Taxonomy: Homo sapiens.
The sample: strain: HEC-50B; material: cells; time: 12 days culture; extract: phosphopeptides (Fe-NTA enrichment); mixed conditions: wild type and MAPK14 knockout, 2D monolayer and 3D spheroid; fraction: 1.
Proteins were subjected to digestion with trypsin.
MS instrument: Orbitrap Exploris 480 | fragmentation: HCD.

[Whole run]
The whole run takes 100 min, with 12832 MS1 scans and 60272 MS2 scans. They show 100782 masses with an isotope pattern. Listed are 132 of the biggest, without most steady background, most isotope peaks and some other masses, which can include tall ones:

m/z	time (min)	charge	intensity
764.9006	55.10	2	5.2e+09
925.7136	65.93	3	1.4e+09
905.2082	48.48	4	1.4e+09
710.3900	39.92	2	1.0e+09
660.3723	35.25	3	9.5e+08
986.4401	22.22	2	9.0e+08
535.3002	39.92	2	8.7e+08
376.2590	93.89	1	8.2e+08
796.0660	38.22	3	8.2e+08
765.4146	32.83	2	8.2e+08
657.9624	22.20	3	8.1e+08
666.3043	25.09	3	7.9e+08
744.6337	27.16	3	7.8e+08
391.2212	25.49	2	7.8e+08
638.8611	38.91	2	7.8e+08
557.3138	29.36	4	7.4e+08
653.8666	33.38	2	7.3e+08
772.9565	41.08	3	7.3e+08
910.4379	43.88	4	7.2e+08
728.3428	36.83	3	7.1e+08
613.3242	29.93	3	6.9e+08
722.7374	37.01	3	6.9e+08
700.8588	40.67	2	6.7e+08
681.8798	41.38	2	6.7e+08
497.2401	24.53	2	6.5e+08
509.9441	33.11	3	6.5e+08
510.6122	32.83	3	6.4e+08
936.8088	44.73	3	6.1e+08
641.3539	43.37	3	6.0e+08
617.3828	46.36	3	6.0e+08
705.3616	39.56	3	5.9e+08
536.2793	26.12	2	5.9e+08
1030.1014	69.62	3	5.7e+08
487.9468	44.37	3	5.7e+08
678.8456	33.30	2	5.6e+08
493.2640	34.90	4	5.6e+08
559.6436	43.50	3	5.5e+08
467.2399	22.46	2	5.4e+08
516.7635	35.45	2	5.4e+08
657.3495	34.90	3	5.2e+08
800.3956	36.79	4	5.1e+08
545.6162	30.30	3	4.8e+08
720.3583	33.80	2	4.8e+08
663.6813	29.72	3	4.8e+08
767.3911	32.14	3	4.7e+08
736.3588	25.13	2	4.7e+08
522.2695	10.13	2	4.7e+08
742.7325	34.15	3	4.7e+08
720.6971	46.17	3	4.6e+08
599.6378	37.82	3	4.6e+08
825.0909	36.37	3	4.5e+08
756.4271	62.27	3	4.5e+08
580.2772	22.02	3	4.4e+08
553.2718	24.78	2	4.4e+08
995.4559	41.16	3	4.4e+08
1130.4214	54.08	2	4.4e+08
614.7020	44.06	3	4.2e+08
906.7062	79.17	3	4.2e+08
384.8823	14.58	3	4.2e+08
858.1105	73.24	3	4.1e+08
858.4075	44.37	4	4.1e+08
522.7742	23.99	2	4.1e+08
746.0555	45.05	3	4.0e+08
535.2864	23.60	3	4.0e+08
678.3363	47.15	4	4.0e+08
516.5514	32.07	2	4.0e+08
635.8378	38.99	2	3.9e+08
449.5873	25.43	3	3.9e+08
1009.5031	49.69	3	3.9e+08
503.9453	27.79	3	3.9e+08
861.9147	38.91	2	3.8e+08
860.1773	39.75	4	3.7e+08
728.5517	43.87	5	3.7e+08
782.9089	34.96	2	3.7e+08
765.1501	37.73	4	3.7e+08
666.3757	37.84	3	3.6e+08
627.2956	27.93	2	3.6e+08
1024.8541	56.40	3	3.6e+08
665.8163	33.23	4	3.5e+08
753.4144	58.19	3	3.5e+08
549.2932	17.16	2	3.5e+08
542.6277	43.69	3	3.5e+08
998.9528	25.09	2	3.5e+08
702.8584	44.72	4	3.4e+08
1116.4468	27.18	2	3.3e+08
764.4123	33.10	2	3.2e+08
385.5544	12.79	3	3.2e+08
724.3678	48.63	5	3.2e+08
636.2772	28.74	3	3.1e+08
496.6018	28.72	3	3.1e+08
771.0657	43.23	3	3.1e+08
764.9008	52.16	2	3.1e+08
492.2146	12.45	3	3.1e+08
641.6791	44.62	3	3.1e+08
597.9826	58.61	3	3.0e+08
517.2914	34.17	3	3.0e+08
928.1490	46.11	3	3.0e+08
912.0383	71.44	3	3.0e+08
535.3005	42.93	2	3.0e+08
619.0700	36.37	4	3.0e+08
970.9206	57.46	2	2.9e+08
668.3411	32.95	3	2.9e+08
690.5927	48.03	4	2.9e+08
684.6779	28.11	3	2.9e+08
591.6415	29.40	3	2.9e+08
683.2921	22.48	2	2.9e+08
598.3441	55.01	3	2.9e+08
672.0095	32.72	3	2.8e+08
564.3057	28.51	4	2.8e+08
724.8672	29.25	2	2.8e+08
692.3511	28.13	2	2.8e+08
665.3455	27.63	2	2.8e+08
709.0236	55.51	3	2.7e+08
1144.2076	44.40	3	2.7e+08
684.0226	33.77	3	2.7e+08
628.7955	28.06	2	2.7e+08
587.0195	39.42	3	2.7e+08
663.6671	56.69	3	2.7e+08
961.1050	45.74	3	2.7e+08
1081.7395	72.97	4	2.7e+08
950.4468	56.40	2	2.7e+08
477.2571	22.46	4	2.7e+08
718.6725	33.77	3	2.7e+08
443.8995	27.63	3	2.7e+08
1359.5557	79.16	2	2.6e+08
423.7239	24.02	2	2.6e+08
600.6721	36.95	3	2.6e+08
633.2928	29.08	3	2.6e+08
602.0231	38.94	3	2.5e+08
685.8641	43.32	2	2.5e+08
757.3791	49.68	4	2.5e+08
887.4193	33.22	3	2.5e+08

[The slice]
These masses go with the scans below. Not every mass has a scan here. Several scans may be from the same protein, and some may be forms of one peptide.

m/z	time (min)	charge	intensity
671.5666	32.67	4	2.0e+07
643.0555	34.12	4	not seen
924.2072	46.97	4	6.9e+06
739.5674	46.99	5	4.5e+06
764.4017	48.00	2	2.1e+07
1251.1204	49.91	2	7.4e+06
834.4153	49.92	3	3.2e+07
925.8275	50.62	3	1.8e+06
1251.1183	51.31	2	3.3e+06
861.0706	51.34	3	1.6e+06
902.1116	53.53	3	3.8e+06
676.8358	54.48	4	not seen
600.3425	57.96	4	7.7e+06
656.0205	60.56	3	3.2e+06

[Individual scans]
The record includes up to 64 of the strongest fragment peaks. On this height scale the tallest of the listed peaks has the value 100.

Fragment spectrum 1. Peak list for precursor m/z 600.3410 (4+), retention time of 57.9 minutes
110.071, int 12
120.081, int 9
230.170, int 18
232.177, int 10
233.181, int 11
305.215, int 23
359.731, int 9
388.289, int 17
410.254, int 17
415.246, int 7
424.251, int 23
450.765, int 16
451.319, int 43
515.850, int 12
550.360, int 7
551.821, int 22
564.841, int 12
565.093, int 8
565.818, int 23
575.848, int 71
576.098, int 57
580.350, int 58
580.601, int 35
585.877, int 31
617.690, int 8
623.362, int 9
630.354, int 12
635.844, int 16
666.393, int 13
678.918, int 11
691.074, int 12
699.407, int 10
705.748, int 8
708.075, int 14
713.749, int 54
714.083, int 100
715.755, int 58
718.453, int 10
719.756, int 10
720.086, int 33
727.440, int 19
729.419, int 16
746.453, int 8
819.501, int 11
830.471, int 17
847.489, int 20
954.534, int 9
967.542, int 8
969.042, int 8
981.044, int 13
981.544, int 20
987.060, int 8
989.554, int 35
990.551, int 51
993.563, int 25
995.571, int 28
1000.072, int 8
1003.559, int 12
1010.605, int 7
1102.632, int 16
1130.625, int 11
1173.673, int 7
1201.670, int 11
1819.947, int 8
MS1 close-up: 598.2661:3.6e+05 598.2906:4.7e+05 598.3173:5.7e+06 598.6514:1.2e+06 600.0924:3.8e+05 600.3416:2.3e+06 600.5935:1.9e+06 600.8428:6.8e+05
First choice: [TMTpro]-REGVTPWAS[Phospho]FK[TMTpro]K[TMTpro], very high
From: A-kinase anchor protein 12 (AKAP12, Q02952)
Peaks accounted for: prec-H3PO4 4+ = 575.85; prec-H3PO4 4+ M+1 = 576.10; y1 = 451.32; y5-H3PO4 2+ = 585.88; b7 2+ = 565.82; whole tag = 305.22; b5 2+ = 424.25; b5 = 847.49; y7-H3PO4 2+ = 727.44; b5-NH3 = 830.47; b9-H3PO4 2+ = 635.84; b4-NH3 = 729.42; a7 = 1102.63; b3-NH3 = 630.35; y3 2+ = 515.85; a5 = 819.50; b8 = 1201.67; y6-H3PO4 2+ = 678.92; b7 = 1130.63; a4 = 718.45; immonium F = 120.08; b4 = 746.45; a8 = 1173.67; y4-H3PO4 2+ = 550.36; b5-H2O 2+ = 415.25

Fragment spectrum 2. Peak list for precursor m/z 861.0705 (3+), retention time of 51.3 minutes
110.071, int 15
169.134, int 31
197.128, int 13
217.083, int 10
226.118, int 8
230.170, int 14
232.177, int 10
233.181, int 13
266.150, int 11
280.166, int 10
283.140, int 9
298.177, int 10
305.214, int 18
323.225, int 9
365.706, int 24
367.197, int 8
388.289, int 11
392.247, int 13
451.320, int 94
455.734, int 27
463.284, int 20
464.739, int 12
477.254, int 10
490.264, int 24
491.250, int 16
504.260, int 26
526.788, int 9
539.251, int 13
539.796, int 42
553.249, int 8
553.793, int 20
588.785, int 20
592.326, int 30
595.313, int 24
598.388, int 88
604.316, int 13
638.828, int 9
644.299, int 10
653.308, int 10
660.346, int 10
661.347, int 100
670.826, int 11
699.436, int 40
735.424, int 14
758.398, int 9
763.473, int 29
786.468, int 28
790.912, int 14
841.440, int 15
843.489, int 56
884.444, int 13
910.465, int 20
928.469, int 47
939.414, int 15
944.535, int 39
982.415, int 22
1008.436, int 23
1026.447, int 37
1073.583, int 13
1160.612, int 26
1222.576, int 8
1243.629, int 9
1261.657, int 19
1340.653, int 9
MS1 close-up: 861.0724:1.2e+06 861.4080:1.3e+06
First choice: [TMTpro]-SAES[Phospho]PTS[Phospho]PVTSETGSTFK[TMTpro], moderate; or [TMTpro]-SAES[Phospho]PT[Phospho]SPVTSETGSTFK[TMTpro], very low
From: A-kinase anchor protein 12 (AKAP12, Q02952)
Fragments explained for the first candidate: b4-H3PO4 = 661.35; y1 = 451.32; y2 = 598.39; y5 = 843.49; y3 = 699.44; y6 = 944.54; b7-H3PO4 = 1026.45; int(PV-CO) = 169.13; b3 = 592.33; y4 = 786.47; y8 = 1160.61; b2 = 463.28; y9 = 1261.66; whole tag = 305.21; b6-H2O = 939.41; y7 = 1073.58; b1 = 392.25; int(PV) = 197.13; int(PVT-H2O) = 280.17; int(PVT) = 298.18; int(SE) = 217.08; b5-H3PO4 = 758.40; b9-H3PO4 = 1222.58

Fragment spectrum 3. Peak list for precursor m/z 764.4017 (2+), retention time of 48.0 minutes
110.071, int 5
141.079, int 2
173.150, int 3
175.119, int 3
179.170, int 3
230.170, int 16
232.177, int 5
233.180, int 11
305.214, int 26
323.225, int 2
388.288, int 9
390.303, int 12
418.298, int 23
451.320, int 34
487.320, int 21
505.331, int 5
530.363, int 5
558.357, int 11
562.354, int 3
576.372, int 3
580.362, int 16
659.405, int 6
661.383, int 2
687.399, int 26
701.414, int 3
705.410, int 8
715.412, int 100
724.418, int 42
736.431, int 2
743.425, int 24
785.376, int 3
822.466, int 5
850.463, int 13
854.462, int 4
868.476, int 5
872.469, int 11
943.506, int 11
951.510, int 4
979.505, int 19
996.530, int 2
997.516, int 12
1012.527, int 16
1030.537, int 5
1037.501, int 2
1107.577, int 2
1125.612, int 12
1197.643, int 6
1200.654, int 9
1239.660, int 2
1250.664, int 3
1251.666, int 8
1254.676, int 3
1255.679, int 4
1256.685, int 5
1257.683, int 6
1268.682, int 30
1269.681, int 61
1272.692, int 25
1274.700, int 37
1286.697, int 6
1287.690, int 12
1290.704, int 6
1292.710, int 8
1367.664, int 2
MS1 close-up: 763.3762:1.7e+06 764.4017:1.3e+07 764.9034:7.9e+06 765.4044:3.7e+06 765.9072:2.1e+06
First choice: [TMTpro]-LS[Phospho]AEYEK[TMTpro], very high
From: A-kinase anchor protein 12 (AKAP12, Q02952)
Peaks accounted for: prec-H3PO4 2+ = 715.41; y1 = 451.32; whole tag = 305.21; b4-H3PO4 = 687.40; y3 = 743.43; b1 = 418.30; b2-H3PO4 = 487.32; b6-H3PO4 = 979.51; y6-H3PO4 = 1012.53; y2 = 580.36; b5-H3PO4 = 850.46; a1 = 390.30; y5 = 943.51; b3-H3PO4 = 558.36; y4 = 872.47; y4-H2O = 854.46; y2-H2O = 562.35; b4 = 785.38

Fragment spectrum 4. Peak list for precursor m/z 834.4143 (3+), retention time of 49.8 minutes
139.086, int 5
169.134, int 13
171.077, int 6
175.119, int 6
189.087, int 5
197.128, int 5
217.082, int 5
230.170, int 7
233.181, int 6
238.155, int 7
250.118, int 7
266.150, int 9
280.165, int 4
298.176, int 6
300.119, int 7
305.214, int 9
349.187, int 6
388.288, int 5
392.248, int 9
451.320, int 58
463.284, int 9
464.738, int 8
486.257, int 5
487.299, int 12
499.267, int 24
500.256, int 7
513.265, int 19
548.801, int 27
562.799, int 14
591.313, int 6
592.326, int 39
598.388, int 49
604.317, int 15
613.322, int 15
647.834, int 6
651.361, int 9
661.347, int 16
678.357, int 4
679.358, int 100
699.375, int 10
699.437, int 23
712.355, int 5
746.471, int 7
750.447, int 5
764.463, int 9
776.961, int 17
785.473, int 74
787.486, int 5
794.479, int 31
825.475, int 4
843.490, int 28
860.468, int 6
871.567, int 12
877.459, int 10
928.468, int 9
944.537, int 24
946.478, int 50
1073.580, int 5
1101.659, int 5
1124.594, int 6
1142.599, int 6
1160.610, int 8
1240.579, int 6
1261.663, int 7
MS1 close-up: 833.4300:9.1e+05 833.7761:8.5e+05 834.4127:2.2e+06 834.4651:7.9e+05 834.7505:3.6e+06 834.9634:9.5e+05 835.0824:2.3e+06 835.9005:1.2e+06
First choice: [TMTpro]-SAESPTS[Phospho]PVTSETGSTFK[TMTpro], very high
From: A-kinase anchor protein 12 (AKAP12, Q02952)
Peaks accounted for: b4 = 679.36; y1 = 451.32; b7-H3PO4 = 946.48; y2 = 598.39; b3 = 592.33; y5 = 843.49; y6 = 944.54; y3 = 699.44; b4-H2O = 661.35; int(PV-CO) = 169.13; b6 = 877.46; b2 = 463.28; whole tag = 305.21; b1 = 392.25; a4 = 651.36; y8 = 1160.61; y9 = 1261.66; b9-H3PO4 = 1142.60; int(TS-H2O) = 171.08; b9 = 1240.58; int(PVT) = 298.18; y7 = 1073.58; int(TS) = 189.09; int(ES) = 217.08; int(PV) = 197.13; y5-H2O = 825.48; int(PVT-H2O) = 280.17

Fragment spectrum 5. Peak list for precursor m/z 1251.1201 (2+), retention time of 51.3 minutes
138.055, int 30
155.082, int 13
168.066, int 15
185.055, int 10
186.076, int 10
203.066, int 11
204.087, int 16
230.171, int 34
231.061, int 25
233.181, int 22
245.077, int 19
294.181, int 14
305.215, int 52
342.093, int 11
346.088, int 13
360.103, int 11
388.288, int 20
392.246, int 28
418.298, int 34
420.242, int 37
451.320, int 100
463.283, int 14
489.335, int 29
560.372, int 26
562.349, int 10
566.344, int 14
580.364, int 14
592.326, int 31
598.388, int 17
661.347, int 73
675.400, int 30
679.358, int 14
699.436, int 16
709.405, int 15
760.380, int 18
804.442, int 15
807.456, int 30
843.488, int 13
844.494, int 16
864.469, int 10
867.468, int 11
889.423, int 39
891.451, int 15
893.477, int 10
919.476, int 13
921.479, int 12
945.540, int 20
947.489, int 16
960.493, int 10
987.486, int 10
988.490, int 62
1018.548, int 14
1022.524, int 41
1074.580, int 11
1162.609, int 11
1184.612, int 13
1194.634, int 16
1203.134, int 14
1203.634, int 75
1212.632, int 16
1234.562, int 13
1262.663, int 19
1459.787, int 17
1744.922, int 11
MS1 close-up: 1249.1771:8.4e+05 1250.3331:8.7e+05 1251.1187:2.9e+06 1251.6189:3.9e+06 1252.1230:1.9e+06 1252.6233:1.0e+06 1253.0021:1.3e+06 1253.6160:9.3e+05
The same neutral mass as scan 4, in a different charge state, but 2 min later. Recurring here: scan 4's b1, b2, b3, b4, y1, y2, y3 and y5.
First choice: [TMTpro]-SAESPTS[Phospho]PVTSETGSTFK[TMTpro], low; or [TMTpro]-SAESPT[Phospho]SPVTSETGSTFK[TMTpro], very low; or [TMTpro]-SAES[Phospho]PTSPVTSETGSTFK[TMTpro], very low
From: A-kinase anchor protein 12 (AKAP12, Q02952), if the peptide is right
Fragments explained for the first candidate: y1 = 451.32; b4-H2O = 661.35; whole tag = 305.22; b3 = 592.33; b1 = 392.25; y2 = 598.39; y3 = 699.44; b2 = 463.28; b4 = 679.36; y5 = 843.49

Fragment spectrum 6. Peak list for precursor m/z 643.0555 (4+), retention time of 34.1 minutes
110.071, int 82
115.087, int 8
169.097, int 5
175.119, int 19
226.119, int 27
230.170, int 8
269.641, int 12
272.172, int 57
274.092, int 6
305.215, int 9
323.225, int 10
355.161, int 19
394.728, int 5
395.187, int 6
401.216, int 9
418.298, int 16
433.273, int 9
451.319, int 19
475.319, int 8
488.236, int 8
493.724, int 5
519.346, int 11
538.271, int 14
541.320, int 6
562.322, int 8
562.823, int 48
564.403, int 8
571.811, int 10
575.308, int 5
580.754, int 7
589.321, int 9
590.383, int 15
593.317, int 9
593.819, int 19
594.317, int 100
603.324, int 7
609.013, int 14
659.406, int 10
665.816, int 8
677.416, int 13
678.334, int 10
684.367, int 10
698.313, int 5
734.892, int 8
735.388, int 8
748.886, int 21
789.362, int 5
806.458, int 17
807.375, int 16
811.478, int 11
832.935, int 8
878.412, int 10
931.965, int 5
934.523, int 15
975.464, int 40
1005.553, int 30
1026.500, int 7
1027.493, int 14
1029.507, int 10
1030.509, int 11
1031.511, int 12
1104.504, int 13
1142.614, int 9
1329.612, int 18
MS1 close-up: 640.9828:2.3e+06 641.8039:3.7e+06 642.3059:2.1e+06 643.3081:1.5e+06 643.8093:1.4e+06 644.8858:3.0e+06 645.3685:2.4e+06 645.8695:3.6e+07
First choice: [TMTpro]-LTASEQAHPQEPAES[Phospho]AHEPR, very high
From: A-kinase anchor protein 12 (AKAP12, Q02952)
Peaks accounted for: immonium H = 110.07; y2 = 272.17; y9-H3PO4 = 975.46; b7 = 1005.55; int(PQ) = 226.12; b11 2+ = 748.89; y1 = 175.12; int(PQE) = 355.16; y12-H3PO4 = 1329.61; b5 = 806.46; b1 = 418.30; y7-H3PO4 = 807.38; b6 = 934.52; b3 = 590.38; y4 = 538.27; y10-H3PO4 = 1104.50; b4 = 677.42; y4 2+ = 269.64; b2 = 519.35; y8-H3PO4 = 878.41; b4-H2O = 659.41; b10 2+ = 684.37; b8 2+ = 571.81; y6-H3PO4 = 678.33; y3 = 401.22; whole tag = 305.22; b8 = 1142.61; y9-H3PO4 2+ = 488.24; b13 2+ = 832.94; int(PA) = 169.10; b15-H3PO4 2+ = 931.97

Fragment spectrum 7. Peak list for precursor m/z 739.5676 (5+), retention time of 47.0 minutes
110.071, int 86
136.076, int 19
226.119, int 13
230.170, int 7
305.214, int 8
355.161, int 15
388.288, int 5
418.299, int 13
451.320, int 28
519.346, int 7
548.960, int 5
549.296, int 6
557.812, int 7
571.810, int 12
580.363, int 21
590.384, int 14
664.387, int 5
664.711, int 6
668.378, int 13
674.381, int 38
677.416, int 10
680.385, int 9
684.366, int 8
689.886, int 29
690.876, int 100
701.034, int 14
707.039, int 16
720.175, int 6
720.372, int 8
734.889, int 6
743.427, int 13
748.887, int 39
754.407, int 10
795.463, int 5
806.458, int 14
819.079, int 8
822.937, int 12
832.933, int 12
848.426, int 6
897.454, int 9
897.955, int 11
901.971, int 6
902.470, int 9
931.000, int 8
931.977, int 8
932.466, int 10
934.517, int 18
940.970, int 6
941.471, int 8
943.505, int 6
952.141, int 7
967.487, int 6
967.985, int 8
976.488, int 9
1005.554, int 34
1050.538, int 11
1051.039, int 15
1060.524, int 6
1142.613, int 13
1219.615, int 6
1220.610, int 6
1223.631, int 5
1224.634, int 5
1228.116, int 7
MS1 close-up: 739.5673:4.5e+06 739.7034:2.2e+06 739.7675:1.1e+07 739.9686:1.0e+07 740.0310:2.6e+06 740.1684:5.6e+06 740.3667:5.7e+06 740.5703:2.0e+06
Compared with scan 6, the neutral mass is about 1124.61 Da heavier. Recurring here: scan 6's b5, b6, b7, b8, b8 2+, b10 2+, b11 2+ and b13 2+.
First choice: [TMTpro]-LTASEQAHPQEPAESAHEPRLS[Phospho]AEYEK[TMTpro], very high
From: A-kinase anchor protein 12 (AKAP12, Q02952)
Peaks accounted for: immonium H = 110.07; b11 2+ = 748.89; b7 = 1005.55; y9-H3PO4 2+ = 689.89; y1 = 451.32; y2 = 580.36; immonium Y = 136.08; b6 = 934.52; y16-H3PO4 2+ M+1 = 1051.04; int(PQE) = 355.16; b5 = 806.46; b3 = 590.38; b1 = 418.30; int(PQ) = 226.12; y3 = 743.43; b8 = 1142.61; b8 2+ = 571.81; y11-H3PO4 2+ = 822.94; b13 2+ = 832.93; b14 2+ M+1 = 897.96; y16-H3PO4 2+ = 1050.54; y10-H3PO4 2+ = 754.41; b4 = 677.42; y13-H3PO4 2+ M+1 = 902.47; b16 2+ = 976.49; b14 2+ = 897.45; b10 2+ = 684.37; whole tag = 305.21; b15 2+ M+1 = 941.47; b16-H2O 2+ M+1 = 967.99; b2 = 519.35; y13-H3PO4 2+ = 901.97; b16-H2O 2+ = 967.49; y5 = 943.51; b15 2+ = 940.97

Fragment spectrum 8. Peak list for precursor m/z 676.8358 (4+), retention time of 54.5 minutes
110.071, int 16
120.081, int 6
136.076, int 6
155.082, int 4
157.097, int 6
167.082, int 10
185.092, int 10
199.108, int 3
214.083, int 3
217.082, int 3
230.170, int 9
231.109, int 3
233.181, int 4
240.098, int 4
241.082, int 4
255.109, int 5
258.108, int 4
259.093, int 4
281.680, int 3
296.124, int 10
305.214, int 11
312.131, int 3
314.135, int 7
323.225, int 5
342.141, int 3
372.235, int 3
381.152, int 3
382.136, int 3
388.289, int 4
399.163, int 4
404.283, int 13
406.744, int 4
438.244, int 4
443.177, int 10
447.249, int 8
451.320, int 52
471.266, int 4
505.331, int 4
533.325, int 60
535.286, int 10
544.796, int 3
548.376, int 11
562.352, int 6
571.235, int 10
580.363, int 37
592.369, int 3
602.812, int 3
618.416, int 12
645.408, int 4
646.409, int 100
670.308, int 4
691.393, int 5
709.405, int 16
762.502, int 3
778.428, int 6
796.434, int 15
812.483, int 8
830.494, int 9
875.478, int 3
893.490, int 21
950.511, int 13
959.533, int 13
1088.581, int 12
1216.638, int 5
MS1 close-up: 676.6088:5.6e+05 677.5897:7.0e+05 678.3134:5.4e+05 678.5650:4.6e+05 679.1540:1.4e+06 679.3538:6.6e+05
First choice: [TMTpro]-VELPSEEQVSGS[Phospho]QGPSEEK[TMTpro], moderate; or [TMTpro]-VELPSEEQVS[Phospho]GSQGPSEEK[TMTpro], very low
From: A-kinase anchor protein 12 (AKAP12, Q02952)
Fragments explained for the first candidate: b3 = 646.41; b2 = 533.33; y1 = 451.32; y2 = 580.36; y5 = 893.49; y3 = 709.41; y4 = 796.43; y6 = 950.51; b6 = 959.53; b1 = 404.28; b7 = 1088.58; a3 = 618.42; whole tag = 305.21; int(PSEEQ) = 571.24; int(PS-H2O) = 167.08; int(PSE-H2O) = 296.12; int(PS) = 185.09; int(PSEE) = 443.18; b5 = 830.49; b5-H2O = 812.48; y5 2+ = 447.25; int(PSE) = 314.14; int(PS-CO) = 157.10; y2-H2O = 562.35; y4-H2O = 778.43; b8 = 1216.64; y3-H2O = 691.39; int(EQ) = 258.11; int(EQ-H2O) = 240.10; int(EE) = 259.09; y5-H2O 2+ = 438.24; a2 = 505.33; int(GP) = 155.08; int(EE-H2O) = 241.08; int(PSEEQV) = 670.31; y2-H2O 2+ = 281.68; int(SE) = 217.08; y5-H2O = 875.48; y9-H3PO4 2+ = 602.81

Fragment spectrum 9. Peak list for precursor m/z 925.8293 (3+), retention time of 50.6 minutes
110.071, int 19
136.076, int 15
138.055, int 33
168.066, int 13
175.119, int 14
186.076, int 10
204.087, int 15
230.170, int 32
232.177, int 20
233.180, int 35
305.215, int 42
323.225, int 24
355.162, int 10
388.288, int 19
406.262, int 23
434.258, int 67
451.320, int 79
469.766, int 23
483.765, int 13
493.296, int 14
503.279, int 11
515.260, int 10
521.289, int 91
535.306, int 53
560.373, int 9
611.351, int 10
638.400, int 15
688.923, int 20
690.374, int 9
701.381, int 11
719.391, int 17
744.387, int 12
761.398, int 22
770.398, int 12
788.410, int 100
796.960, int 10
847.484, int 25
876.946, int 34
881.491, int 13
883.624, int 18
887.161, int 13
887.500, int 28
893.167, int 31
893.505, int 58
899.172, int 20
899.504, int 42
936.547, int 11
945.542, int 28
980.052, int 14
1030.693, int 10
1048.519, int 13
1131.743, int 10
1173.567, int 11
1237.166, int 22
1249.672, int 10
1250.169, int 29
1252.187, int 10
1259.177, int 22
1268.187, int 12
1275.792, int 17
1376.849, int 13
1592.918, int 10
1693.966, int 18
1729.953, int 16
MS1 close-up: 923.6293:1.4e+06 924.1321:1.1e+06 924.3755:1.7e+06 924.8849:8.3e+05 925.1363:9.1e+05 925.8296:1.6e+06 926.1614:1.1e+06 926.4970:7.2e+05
First choice: [TMTpro]-ESPTS[Phospho]PVTSETGSTFK[TMTpro]K[TMTpro], very high
From: A-kinase anchor protein 12 (AKAP12, Q02952)
Peaks accounted for: b5-H3PO4 = 788.41; b2 = 521.29; y1 = 451.32; b1 = 434.26; prec-H3PO4 3+ M+1 = 893.51; whole tag = 305.22; prec-H3PO4 3+ = 893.17; y12 2+ = 945.54; y10 2+ = 847.48; a1 = 406.26; y7 2+ = 688.92; y2 = 883.62; y10 = 1693.97; b4 = 719.39; y6 = 1275.79; y6 2+ = 638.40; y13-H3PO4 2+ = 980.05; a2 = 493.30; y7 = 1376.85; y12-H2O 2+ = 936.55; b2-H2O = 503.28; b4-H2O = 701.38; y4 = 1131.74; y3 = 1030.69; y9 2+ = 796.96; y9 = 1592.92

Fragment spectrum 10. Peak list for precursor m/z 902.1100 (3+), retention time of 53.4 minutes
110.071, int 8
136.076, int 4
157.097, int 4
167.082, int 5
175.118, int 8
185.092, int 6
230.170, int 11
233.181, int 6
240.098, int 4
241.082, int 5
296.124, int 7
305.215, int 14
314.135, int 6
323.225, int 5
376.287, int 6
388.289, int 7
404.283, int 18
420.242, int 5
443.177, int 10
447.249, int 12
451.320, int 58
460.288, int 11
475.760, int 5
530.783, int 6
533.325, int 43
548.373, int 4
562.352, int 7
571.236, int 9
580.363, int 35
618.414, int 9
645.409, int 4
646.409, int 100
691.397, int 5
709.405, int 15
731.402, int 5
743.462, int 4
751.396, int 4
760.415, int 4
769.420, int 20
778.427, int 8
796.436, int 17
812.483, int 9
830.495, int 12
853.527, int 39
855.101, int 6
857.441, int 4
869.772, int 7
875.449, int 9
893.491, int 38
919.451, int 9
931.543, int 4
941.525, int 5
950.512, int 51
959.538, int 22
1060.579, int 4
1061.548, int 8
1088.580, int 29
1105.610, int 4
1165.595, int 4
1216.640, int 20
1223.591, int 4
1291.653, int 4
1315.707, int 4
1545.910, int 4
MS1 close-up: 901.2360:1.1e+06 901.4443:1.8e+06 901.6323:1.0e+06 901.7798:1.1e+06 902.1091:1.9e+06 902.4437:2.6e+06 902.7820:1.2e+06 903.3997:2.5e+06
First choice: [TMTpro]-VELPSEEQVS[Phospho]GSQGPSEEK[TMTpro], high; or [TMTpro]-VELPSEEQVSGS[Phospho]QGPSEEK[TMTpro], very low
From: A-kinase anchor protein 12 (AKAP12, Q02952)
Fragments explained for the first candidate: b3 = 646.41; y1 = 451.32; y6 = 950.51; b2 = 533.33; y5 = 893.49; y2 = 580.36; b7 = 1088.58; b6 = 959.54; b8 = 1216.64; b1 = 404.28; y4 = 796.44; y3 = 709.41; whole tag = 305.22; b5 = 830.50; y5 2+ = 447.25; int(PSEE) = 443.18; a3 = 618.41; int(PSEEQ) = 571.24; b5-H2O = 812.48; y4-H2O = 778.43; y7-NH3 = 1061.55; int(PSE-H2O) = 296.12; y2-H2O = 562.35; int(PS) = 185.09; y7-H2O 2+ = 530.78; a1 = 376.29; int(PSE) = 314.14; y3-H2O = 691.40; y6 2+ = 475.76; b6-H2O = 941.53; int(PS-H2O) = 167.08; int(PS-CO) = 157.10; a6 = 931.54; b9 = 1315.71; y8 = 1165.60; b4 = 743.46; a7 = 1060.58; y10-H3PO4 = 1291.65

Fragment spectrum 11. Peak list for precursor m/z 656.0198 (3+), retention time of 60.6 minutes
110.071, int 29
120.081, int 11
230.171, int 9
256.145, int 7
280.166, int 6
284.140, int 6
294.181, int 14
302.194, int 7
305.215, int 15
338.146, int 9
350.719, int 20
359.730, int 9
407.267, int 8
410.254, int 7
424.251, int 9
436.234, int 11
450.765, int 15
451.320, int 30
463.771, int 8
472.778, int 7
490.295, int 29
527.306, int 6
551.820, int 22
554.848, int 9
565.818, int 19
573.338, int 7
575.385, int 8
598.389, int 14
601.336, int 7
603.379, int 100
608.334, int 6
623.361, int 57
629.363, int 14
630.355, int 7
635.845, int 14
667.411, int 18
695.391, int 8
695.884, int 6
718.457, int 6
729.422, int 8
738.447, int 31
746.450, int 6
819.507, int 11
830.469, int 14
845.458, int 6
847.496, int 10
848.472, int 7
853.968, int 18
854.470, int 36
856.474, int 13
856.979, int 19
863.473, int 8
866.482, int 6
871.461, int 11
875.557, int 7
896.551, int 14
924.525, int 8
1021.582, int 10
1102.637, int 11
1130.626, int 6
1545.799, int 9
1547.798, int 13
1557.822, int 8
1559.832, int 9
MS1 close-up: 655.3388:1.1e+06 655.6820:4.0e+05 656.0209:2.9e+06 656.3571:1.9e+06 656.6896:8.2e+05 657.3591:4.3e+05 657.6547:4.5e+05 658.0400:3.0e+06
Relative to scan 1, this peptide measures about 432.30 Da lighter. Shared peaks include that scan's b4, b5, b5 2+, b7, b7 2+ and y1.
First choice: [TMTpro]-REGVTPWAS[Phospho]FK[TMTpro], very high
From: A-kinase anchor protein 12 (AKAP12, Q02952)
Peaks accounted for: prec-H3PO4 3+ = 623.36; y4-H3PO4 = 738.45; y1 = 451.32; b7 2+ = 565.82; y3-H3PO4 = 667.41; whole tag = 305.22; b3-H2O = 629.36; b5-NH3 = 830.47; y2 = 598.39; b9-H3PO4 2+ = 635.85; immonium F = 120.08; a7 = 1102.64; y6-H3PO4 = 1021.58; b5 = 847.50; b5 2+ = 424.25; b4-NH3 = 729.42; y5-H3PO4 = 924.53; b6-H2O 2+ = 463.77; b2-NH3 = 573.34; b6 2+ = 472.78; b3-NH3 = 630.36; b8 2+ = 601.34; a4 = 718.46; b7 = 1130.63; b4 = 746.45

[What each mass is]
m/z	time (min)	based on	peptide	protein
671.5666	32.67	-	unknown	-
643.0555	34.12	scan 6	[TMTpro]-LTASEQAHPQEPAES[Phospho]AHEPR	AKAP12
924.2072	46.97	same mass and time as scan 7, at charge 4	[TMTpro]-LTASEQAHPQEPAESAHEPRLS[Phospho]AEYEK[TMTpro]	AKAP12
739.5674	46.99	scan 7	[TMTpro]-LTASEQAHPQEPAESAHEPRLS[Phospho]AEYEK[TMTpro]	AKAP12
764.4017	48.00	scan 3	[TMTpro]-LS[Phospho]AEYEK[TMTpro]	AKAP12
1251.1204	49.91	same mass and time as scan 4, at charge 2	[TMTpro]-SAESPTS[Phospho]PVTSETGSTFK[TMTpro]	AKAP12
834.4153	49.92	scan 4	[TMTpro]-SAESPTS[Phospho]PVTSETGSTFK[TMTpro]	AKAP12
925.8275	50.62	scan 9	[TMTpro]-ESPTS[Phospho]PVTSETGSTFK[TMTpro]K[TMTpro]	AKAP12
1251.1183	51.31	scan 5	[TMTpro]-SAESPTS[Phospho]PVTSETGSTFK[TMTpro] (uncertain)	AKAP12, if the peptide is right
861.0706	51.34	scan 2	[TMTpro]-SAES[Phospho]PTS[Phospho]PVTSETGSTFK[TMTpro] (site uncertain)	AKAP12
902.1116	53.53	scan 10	[TMTpro]-VELPSEEQVS[Phospho]GSQGPSEEK[TMTpro] (site uncertain)	AKAP12
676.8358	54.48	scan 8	[TMTpro]-VELPSEEQVSGS[Phospho]QGPSEEK[TMTpro] (site uncertain)	AKAP12
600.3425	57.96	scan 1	[TMTpro]-REGVTPWAS[Phospho]FK[TMTpro]K[TMTpro]	AKAP12
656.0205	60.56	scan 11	[TMTpro]-REGVTPWAS[Phospho]FK[TMTpro]	AKAP12

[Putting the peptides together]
- Scans 1, 2, 3, 4, 6, 7, 8, 9, 10 and 11: 8 peptides of A-kinase anchor protein 12 (AKAP12, Q02952). These scans cover residues 280-298, 350-395 and 604-615 of its 1782 residues. Scan 5 may belong here too.